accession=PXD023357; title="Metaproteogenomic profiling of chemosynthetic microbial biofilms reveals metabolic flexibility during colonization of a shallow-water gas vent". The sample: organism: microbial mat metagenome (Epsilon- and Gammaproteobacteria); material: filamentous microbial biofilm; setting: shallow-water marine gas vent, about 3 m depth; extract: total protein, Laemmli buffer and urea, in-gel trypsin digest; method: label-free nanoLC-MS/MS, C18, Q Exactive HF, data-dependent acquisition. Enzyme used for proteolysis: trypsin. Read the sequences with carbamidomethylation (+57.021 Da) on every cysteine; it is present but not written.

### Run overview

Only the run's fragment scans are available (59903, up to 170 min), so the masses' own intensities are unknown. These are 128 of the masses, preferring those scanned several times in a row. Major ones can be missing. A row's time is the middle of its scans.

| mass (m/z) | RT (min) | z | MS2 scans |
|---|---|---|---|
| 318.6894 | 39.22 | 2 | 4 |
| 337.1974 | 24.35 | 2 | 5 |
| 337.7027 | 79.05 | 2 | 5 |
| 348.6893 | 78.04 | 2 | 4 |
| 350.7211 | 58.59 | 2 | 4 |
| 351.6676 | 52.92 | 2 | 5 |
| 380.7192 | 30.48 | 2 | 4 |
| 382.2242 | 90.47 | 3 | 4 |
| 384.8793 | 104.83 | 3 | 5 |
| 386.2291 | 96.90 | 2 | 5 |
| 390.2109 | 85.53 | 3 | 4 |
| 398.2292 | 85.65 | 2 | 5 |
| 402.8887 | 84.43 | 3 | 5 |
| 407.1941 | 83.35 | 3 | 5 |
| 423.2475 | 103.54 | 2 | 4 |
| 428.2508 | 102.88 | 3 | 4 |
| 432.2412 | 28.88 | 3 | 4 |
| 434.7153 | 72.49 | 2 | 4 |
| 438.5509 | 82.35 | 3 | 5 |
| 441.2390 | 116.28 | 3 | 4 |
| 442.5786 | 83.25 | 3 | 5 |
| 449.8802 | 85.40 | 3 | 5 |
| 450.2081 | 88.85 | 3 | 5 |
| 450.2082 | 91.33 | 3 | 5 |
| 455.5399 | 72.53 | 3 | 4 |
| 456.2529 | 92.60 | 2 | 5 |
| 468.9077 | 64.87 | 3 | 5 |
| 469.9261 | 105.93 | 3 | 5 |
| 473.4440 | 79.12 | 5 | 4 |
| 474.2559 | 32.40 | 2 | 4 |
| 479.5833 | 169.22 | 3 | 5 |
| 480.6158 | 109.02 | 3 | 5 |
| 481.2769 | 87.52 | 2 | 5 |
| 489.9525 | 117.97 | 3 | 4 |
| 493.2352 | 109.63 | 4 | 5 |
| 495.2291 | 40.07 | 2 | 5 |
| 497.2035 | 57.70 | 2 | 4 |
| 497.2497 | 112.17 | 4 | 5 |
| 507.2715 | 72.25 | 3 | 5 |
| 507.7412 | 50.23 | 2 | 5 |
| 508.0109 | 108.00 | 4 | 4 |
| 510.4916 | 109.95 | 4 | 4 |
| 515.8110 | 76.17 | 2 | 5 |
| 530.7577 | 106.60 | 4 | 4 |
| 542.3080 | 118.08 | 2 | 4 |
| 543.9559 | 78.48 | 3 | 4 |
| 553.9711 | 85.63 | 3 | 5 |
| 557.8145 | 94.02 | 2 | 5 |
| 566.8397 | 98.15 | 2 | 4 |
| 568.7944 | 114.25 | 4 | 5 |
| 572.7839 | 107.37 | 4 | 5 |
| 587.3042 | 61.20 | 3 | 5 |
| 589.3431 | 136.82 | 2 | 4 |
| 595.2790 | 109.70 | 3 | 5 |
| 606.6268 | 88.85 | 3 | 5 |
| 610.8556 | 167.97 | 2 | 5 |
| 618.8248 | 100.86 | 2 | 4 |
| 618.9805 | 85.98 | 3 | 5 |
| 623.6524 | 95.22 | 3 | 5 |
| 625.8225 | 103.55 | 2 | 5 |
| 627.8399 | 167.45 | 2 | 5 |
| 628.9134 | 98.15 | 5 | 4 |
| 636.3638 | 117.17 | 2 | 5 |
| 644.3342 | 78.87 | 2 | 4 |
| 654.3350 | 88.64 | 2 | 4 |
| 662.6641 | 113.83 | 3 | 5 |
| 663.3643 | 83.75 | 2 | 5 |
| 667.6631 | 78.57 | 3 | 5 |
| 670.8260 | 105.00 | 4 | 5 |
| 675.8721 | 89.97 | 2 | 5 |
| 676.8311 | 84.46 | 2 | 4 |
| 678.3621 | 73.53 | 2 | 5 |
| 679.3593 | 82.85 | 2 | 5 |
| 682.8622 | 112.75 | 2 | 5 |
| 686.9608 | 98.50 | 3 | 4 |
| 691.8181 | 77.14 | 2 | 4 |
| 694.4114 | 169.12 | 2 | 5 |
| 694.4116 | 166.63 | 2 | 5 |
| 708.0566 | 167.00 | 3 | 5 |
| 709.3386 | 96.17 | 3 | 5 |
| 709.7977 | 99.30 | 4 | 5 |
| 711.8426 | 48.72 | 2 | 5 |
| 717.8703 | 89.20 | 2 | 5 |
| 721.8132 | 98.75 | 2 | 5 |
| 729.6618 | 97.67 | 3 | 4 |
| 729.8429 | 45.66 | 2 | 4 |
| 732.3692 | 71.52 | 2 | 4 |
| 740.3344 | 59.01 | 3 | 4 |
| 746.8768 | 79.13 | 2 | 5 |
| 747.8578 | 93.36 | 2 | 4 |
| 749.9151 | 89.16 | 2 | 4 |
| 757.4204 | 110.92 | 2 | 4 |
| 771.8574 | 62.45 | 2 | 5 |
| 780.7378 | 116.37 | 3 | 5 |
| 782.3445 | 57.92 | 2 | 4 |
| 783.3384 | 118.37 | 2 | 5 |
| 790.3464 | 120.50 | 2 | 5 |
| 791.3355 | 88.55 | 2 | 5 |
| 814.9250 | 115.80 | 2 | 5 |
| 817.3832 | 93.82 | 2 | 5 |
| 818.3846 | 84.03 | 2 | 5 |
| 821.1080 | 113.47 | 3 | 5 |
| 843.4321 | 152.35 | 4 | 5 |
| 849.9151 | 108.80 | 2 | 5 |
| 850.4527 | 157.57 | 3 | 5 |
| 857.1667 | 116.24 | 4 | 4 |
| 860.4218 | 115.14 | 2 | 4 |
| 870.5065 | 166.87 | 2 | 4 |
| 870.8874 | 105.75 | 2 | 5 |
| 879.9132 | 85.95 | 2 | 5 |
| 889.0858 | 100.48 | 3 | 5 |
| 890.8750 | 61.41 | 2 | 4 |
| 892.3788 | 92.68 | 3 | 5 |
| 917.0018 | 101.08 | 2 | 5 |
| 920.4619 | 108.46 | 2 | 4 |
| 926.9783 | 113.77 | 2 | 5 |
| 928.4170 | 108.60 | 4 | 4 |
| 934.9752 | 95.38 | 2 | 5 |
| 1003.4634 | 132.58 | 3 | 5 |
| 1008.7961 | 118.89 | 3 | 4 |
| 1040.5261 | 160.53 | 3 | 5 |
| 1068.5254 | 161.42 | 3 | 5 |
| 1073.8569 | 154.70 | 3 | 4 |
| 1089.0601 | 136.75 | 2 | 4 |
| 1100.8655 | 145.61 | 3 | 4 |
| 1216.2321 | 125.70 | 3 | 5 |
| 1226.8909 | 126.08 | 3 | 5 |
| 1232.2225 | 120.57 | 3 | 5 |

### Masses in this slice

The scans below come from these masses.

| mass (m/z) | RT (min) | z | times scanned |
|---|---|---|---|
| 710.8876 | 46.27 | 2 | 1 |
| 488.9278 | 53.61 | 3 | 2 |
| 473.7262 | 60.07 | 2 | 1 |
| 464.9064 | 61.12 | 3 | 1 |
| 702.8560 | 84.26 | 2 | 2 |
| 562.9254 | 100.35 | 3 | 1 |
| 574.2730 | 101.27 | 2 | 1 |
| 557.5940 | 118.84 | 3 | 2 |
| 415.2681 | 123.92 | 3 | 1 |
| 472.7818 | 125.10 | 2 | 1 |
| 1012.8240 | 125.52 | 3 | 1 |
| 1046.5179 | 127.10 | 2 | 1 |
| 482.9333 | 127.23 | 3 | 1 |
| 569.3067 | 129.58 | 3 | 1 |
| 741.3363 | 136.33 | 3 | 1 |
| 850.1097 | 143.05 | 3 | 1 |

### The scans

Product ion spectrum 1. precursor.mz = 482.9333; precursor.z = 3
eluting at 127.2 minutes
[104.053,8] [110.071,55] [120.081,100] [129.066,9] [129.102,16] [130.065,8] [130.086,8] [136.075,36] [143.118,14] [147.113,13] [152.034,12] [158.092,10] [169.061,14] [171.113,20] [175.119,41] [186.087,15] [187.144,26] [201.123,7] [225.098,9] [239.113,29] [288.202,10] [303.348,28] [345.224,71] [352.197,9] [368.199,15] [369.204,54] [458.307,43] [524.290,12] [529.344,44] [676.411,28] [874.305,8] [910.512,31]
Best hit: GQTIHSFFALGIR, high, 99%
Annotated peaks:
  110.07 imm. H
  120.08 imm. F
  143.12 int(LG-CO)
  158.09 a2
  169.06 b2-NH3
  171.11 int(LG)
  175.12 y1
  186.09 b2
  225.10 int(HS)
  288.20 y2
  345.22 y3
  352.20 int(TIH)
  458.31 y4
  524.29 y9^2
  529.34 y5
  676.41 y6
  910.51 y8

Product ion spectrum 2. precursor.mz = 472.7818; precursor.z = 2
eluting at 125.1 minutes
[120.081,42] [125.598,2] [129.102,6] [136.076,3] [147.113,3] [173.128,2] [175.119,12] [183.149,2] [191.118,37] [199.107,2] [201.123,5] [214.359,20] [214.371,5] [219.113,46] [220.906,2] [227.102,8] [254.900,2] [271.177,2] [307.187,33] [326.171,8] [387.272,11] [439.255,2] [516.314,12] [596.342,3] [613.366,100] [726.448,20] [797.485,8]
Best hit: FALPEVIR, low, 50% or FALPEVLR, low, 50%
Annotated peaks under the best match:
  120.08 imm. F
  175.12 y1
  191.12 a2
  199.11 int(PE-CO)
  219.11 b2
  227.10 int(PE)
  271.18 y2-NH3
  307.19 y5^2
  326.17 int(PEV)
  387.27 y3
  439.26 int(LPEV)
  516.31 y4
  596.34 y5-NH3
  613.37 y5
  726.45 y6
  797.49 y7

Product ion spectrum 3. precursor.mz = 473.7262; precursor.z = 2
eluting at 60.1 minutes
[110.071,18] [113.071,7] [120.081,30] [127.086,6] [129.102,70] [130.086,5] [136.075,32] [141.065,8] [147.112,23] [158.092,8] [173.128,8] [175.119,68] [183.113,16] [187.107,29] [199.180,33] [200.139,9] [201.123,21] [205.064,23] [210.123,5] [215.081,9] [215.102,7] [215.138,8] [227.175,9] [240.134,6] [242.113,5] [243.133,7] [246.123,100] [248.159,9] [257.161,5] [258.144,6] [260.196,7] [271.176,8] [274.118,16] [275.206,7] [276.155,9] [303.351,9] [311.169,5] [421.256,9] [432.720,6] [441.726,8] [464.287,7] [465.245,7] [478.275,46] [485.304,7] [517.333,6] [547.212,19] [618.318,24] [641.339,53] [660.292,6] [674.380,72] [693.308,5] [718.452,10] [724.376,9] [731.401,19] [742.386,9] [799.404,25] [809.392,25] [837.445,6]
Best hit: M[+15.9949]GTYGFVR, high, 99%
Annotated peaks:
  120.08 imm. F
  136.08 imm. Y
  141.07 b2-CH4SO
  158.09 y1-NH3
  175.12 y1
  205.06 b2
  242.11 b3-CH4SO
  257.16 y2-NH3
  421.26 y3
  441.73 prec-CH4SO^2
  478.28 y4
  641.34 y5
  724.38 y6-H2O
  742.39 y6
  799.40 y7

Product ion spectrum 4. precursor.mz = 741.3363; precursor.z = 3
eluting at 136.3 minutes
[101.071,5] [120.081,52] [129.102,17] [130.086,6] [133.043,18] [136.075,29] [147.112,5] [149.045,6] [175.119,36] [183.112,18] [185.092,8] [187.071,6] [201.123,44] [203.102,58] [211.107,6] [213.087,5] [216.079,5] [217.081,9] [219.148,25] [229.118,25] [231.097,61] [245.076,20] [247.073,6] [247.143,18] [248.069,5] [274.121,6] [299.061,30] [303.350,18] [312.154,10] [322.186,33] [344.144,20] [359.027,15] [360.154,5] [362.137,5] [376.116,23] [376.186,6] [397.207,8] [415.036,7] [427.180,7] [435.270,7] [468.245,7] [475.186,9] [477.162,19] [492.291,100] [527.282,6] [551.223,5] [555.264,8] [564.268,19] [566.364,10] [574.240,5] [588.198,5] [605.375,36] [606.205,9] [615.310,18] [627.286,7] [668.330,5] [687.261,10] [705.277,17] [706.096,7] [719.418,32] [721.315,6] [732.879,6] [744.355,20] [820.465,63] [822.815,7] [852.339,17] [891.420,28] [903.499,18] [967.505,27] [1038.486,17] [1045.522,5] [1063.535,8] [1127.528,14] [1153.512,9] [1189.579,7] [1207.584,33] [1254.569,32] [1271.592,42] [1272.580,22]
Best hit: TEMDEVFIGSCMTNIGLFR picked at isotope +2, fairly high, 90%
Annotated peaks:
  120.08 imm. F
  133.04 imm. C(cam)
  175.12 y1
  201.12 int(EV-CO)
  203.10 a2
  211.11 int(EV-H2O)
  213.09 b2-H2O
  217.08 int(DE-CO)
  219.15 int(VF-CO)
  229.12 int(EV)
  231.10 b2
  245.08 int(DE)
  247.07 int(MD)
  247.14 int(VF)
  248.07 int(SC)
  322.19 y2
  344.14 int(DEV)
  362.14 b3
  376.12 int(EMD)
  376.19 int(EVF)
  435.27 y3
  475.19 int(MDEV)
  477.16 b4
  492.29 y4
  588.20 b5-H2O
  605.38 y5
  606.21 b5
  687.26 b6-H2O
  705.28 b6
  719.42 y6
  820.47 y7
  852.34 b7

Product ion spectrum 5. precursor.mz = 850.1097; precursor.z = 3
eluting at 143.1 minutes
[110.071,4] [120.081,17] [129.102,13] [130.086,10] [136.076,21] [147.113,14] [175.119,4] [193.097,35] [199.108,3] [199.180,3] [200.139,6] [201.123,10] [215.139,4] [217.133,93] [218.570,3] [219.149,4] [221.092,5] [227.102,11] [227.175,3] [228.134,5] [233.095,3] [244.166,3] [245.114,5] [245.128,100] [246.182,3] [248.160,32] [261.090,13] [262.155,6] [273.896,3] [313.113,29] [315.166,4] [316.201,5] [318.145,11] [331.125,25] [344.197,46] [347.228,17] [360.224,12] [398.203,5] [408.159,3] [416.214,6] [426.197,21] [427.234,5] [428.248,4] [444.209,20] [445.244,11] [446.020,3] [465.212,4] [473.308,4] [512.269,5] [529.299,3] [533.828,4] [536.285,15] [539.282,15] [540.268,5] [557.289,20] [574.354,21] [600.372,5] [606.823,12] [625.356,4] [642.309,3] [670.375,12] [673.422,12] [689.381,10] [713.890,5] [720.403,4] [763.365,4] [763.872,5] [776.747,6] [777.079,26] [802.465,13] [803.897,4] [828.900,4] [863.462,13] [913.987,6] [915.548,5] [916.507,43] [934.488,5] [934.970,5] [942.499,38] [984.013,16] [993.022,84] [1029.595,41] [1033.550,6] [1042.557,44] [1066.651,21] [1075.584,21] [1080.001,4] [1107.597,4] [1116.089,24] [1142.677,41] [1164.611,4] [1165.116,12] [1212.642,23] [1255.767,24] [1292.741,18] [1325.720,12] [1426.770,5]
Best hit: GYPFVTGTGELTLHCLEVNLVTK, high, 99%
Annotated peaks:
  110.07 imm. H
  120.08 imm. F
  129.10 y1-H2O
  130.09 y1-NH3
  136.08 imm. Y
  147.11 y1
  193.10 a2
  221.09 b2
  248.16 y2
  318.15 b3
  344.20 int(PFV)
  347.23 y3
  428.25 int(NLVT)
  445.24 int(PFVT)
  465.21 b4
  574.35 y5
  606.82 y10^2
  673.42 y6
  713.89 y12^2
  776.75 y21^3
  802.47 y7
  863.46 y15^2
  913.99 y16^2
  915.55 y8
  942.50 y17^2
  984.01 y18-H2O^2
  993.02 y18^2
  1033.55 y19-H2O^2
  1042.56 y19^2
  1075.58 y9
  1116.09 y20^2
  1164.61 y21^2
  1165.12 y21^2 iso1
  1212.64 y10
  1325.72 y11
  1426.77 y12

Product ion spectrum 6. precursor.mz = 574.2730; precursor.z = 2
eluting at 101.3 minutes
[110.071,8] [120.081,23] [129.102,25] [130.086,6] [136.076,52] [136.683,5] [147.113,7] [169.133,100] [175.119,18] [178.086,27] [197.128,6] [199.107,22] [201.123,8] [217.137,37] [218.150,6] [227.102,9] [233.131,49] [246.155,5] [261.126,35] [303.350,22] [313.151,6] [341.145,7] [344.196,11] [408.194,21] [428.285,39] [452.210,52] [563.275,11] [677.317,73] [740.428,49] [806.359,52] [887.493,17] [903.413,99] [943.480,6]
Best hit: LMPENWMAR, fairly high, 95%
Annotated peaks:
  175.12 y1
  217.14 a2
  246.16 y2
  341.15 int(PEN)
  452.21 y7^2
  563.28 y4
  677.32 y5
  806.36 y6
  903.41 y7

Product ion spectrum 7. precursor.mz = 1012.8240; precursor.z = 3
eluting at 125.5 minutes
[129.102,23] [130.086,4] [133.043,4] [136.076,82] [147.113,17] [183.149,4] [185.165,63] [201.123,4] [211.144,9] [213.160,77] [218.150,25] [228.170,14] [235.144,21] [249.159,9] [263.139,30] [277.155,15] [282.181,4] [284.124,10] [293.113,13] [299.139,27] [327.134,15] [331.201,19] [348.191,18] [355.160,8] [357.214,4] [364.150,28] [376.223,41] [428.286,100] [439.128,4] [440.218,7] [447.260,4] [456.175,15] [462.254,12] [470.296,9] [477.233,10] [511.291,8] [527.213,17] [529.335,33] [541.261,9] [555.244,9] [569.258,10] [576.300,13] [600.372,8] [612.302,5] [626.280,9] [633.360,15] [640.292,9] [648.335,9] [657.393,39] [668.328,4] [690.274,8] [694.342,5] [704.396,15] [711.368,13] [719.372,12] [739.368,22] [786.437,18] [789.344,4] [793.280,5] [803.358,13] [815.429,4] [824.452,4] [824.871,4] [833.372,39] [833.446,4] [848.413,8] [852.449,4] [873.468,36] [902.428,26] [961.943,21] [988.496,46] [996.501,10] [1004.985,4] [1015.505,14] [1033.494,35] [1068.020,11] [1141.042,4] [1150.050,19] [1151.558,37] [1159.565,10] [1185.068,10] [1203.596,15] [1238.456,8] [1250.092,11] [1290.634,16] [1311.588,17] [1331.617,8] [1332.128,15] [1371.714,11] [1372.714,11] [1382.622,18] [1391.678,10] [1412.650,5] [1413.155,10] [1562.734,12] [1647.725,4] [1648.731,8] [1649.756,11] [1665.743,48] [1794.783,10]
Best hit: VLYYEAYIVKEPGEACYDSEGATPLAK, high, 99%
Annotated peaks:
  129.10 y1-H2O
  130.09 y1-NH3
  133.04 imm. C(cam)
  136.08 imm. Y
  147.11 y1
  183.15 int(PL-CO)
  185.17 a2
  201.12 y2-NH3
  211.14 int(PL)
  213.16 b2
  218.15 y2
  228.17 int(VK)
  249.16 int(LY-CO)
  277.16 int(LY)
  282.18 int(PLA)
  284.12 int(EPG)
  293.11 int(YE)
  299.14 int(YY-CO)
  327.13 int(YY)
  348.19 int(AYI)
  355.16 int(PGEA)
  357.21 int(VKE)
  364.15 int(YEA)
  376.22 b3
  428.29 y4
  439.13 int(CYD)
  440.22 int(LYY)
  447.26 int(AYIV)
  456.18 int(YYE)
  470.30 int(IVKE)
  477.23 int(EAYI)
  527.21 int(YYEA)
  529.34 y5
  569.26 int(LYYE)
  600.37 y6
  657.39 y7
  668.33 b5
  711.37 a6
  739.37 b6
  786.44 y8
  833.37 y16^2
  873.47 y9
  902.43 b7
  961.94 y18^2
  988.50 y10
  1015.51 b8
  1068.02 y20^2
  1141.04 y21-NH3^2
  1151.56 y11
  1185.07 y22^2
  1311.59 y12
  1371.71 b11
  1372.71 b11 iso1
  1382.62 y13
  1412.65 y25^2
  1413.16 y25^2 iso1
  1647.73 y16-H2O
  1665.74 y16
  1794.78 y17

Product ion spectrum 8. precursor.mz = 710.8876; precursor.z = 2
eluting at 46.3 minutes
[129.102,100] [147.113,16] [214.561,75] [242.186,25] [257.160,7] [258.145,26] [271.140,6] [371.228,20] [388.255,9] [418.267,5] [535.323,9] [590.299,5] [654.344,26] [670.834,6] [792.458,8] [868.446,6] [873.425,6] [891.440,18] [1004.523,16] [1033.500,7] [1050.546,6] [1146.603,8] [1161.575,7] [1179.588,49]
Best hit: no peptide assigned

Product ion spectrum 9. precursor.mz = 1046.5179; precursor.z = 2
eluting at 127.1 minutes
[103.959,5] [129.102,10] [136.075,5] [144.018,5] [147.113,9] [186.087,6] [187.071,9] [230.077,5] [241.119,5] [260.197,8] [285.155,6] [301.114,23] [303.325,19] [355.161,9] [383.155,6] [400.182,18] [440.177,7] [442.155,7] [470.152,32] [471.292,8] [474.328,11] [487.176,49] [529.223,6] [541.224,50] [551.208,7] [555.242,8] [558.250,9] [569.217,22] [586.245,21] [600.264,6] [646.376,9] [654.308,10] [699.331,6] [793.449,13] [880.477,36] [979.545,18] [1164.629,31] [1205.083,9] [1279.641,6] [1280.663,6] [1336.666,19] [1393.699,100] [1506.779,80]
Best hit: GEDNAVIGGDGQVSFGDTILK, high, 99%
Annotated peaks:
  129.10 y1-H2O
  147.11 y1
  186.09 int(NA)
  187.07 b2
  230.08 int(DN)
  260.20 y2
  285.16 int(NAV)
  301.11 int(DNA)
  400.18 int(DNAV)
  470.15 b5-NH3
  474.33 y4
  487.18 b5
  558.25 a6
  569.22 b6-NH3
  586.25 b6
  646.38 y6
  699.33 b7
  793.45 y7
  880.48 y8
  979.55 y9
  1164.63 y11
  1279.64 y12
  1336.67 y13
  1393.70 y14
  1506.78 y15

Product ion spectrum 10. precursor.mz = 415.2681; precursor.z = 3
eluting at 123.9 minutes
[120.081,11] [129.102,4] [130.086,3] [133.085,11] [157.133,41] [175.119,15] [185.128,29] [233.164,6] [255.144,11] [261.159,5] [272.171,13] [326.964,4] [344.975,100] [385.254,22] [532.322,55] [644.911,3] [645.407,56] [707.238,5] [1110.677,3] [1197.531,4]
Best hit: KQIKTLIFPR, fairly high, 85%
Annotated peaks:
  120.08 b2-H2O^2
  175.12 y1
  233.16 int(IF-CO)
  255.14 y2-NH3
  261.16 int(IF)
  272.17 y2
  532.32 y4
  645.41 y5

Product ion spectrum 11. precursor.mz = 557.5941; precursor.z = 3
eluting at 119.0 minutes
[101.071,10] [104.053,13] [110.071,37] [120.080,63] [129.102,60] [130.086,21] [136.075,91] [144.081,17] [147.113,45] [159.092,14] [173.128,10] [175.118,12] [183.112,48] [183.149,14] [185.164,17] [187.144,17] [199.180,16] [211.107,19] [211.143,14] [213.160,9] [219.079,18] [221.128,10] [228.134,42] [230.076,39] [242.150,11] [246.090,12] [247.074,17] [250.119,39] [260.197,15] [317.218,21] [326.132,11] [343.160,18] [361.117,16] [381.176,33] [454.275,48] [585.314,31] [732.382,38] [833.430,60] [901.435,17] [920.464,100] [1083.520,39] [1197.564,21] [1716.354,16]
Best hit: LNDMNYSTFMHGLK, high, 99%
Annotated peaks:
  104.05 imm. M
  110.07 imm. H
  120.08 imm. F
  129.10 y1-H2O
  130.09 y1-NH3
  136.08 imm. Y
  147.11 y1
  211.11 b2-NH3
  219.08 int(DM-CO)
  228.13 b2
  230.08 int(ND)
  246.09 int(MN)
  247.07 int(DM)
  260.20 y2
  317.22 y3
  326.13 b3-NH3
  343.16 b3
  361.12 int(NDM)
  454.28 y4
  585.31 y5
  732.38 y6
  833.43 y7
  920.46 y8
  1083.52 y9
  1197.56 y10

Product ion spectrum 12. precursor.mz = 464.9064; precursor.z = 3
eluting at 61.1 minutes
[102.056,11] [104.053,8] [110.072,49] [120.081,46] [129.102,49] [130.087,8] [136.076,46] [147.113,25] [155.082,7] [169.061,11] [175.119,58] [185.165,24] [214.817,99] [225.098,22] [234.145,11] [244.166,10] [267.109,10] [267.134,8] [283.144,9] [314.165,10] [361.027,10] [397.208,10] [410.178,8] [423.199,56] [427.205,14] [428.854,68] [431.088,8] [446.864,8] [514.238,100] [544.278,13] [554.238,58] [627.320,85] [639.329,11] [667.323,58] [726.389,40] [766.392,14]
Best hit: HEGVMIVISHDR, high, 99%
Annotated peaks:
  102.06 imm. E
  104.05 imm. M
  110.07 imm. H
  175.12 y1
  225.10 int(SH)
  267.11 b2
  314.17 y5^2
  410.18 y3-NH3
  423.20 b4
  427.21 y3
  514.24 y4
  554.24 b5
  627.32 y5
  639.33 a6
  667.32 b6
  726.39 y6
  766.39 b7

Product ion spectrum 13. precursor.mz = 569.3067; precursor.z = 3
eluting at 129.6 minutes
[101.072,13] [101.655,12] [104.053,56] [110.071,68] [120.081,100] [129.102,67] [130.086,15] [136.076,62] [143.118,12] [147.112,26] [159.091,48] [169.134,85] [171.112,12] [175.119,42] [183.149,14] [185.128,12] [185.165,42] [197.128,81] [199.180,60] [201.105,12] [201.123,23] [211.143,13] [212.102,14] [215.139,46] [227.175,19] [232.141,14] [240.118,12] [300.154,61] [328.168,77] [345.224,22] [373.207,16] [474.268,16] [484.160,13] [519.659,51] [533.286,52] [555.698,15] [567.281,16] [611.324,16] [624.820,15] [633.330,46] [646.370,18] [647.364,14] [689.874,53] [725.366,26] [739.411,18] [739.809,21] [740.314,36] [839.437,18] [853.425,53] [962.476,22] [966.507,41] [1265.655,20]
Best hit: MPVIGELIQNHELGR, high, 99%
Annotated peaks:
  101.07 imm. Q
  104.05 imm. M
  110.07 imm. H
  175.12 y1
  201.11 a2
  232.14 y2
  300.15 int(IGE)
  328.17 b3
  345.22 y3
  474.27 y4
  611.32 y5
  624.82 y11-NH3^2
  633.33 y11^2
  689.87 y12^2
  725.37 y6
  739.41 y13^2
  853.43 y7
  966.51 y8
  1265.66 y11

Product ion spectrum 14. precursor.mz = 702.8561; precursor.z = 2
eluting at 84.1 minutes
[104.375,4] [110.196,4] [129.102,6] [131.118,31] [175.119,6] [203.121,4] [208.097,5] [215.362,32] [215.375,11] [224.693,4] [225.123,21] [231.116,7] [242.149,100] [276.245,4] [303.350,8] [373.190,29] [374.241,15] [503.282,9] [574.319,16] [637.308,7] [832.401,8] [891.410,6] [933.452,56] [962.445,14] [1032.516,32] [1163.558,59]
Best hit: LQMVTEEAENLK, high, 99%
Annotated peaks:
  129.10 y1-H2O
  203.12 int(MV-CO)
  225.12 b2-NH3
  231.12 int(MV)
  242.15 b2
  373.19 b3
  374.24 y3
  503.28 y4
  574.32 y5
  637.31 y11-H2O^2
  832.40 y7
  933.45 y8
  1032.52 y9
  1163.56 y10

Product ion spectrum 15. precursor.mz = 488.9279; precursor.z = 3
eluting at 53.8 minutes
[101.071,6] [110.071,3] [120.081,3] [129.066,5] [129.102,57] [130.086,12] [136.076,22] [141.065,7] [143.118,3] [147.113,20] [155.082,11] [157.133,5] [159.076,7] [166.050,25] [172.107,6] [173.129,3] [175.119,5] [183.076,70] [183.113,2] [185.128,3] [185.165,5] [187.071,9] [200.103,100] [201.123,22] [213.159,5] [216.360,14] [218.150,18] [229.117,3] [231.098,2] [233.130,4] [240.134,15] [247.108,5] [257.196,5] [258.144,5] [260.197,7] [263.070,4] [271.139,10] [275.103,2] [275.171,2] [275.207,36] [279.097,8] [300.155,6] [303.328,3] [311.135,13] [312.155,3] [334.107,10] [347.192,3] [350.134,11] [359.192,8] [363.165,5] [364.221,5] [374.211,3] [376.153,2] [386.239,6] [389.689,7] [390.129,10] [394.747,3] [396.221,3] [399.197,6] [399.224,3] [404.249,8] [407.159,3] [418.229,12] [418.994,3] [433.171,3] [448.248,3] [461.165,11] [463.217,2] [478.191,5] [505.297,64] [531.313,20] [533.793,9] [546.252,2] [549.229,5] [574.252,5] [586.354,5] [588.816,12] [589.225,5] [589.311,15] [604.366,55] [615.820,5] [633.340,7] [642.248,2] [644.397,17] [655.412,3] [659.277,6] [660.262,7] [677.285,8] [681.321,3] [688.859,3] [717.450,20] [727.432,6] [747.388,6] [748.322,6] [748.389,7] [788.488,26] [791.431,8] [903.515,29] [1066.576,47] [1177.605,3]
Best hit: SQADFQALKSEIK, medium, 80% or SAQDFQALKSEIK, very low, 5%
Annotated peaks under the best match:
  101.07 imm. Q
  120.08 imm. F
  129.10 y1-H2O
  130.09 y1-NH3
  147.11 y1
  260.20 y2
  394.75 y7^2
  549.23 b5
  586.35 y5-H2O
  604.37 y5
  659.28 b6-H2O
  660.26 b6-NH3
  677.29 b6
  717.45 y6
  748.32 b7
  788.49 y7

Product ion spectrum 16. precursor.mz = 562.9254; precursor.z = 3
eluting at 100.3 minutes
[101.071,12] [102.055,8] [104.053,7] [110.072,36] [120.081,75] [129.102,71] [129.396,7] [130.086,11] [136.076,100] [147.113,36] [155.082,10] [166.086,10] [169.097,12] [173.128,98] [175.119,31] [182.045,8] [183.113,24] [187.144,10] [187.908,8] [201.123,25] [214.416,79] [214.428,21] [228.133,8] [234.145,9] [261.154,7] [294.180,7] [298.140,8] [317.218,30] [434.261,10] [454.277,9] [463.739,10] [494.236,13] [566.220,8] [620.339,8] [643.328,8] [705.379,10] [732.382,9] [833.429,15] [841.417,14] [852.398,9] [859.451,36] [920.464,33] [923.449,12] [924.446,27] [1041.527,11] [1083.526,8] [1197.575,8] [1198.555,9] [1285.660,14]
Compared with scan 11, the neutral mass is about 15.99 Da heavier. The peaks in common include scan 11's y1, y3, y4, y6, y7, y8, y9 and y10.
Best hit: LNDM[+15.9949]NYSTFMHGLK, high, 99%
Annotated peaks:
  104.05 imm. M
  110.07 imm. H
  120.08 imm. F
  129.10 y1-H2O
  130.09 y1-NH3
  136.08 imm. Y
  147.11 y1
  228.13 b2
  317.22 y3
  454.28 y4
  732.38 y6
  833.43 y7
  920.46 y8
  1083.53 y9
  1197.58 y10

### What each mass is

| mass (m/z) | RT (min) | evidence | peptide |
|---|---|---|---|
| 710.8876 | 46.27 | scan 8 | unknown |
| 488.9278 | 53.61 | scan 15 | SQADFQALKSEIK (uncertain) |
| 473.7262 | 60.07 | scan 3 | M[+15.9949]GTYGFVR |
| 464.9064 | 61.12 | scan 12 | HEGVMIVISHDR |
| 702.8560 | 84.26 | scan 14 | LQMVTEEAENLK |
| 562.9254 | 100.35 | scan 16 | LNDM[+15.9949]NYSTFMHGLK |
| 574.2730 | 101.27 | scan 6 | LMPENWMAR |
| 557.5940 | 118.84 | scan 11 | LNDMNYSTFMHGLK |
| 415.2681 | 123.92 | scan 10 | KQIKTLIFPR |
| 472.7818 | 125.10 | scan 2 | FALPEVIR (I or L uncertain) |
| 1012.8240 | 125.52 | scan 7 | VLYYEAYIVKEPGEACYDSEGATPLAK |
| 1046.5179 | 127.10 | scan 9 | GEDNAVIGGDGQVSFGDTILK |
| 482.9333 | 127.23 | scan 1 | GQTIHSFFALGIR |
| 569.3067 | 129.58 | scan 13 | MPVIGELIQNHELGR |
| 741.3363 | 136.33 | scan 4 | TEMDEVFIGSCMTNIGLFR picked at isotope +2 |
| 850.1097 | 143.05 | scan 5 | GYPFVTGTGELTLHCLEVNLVTK |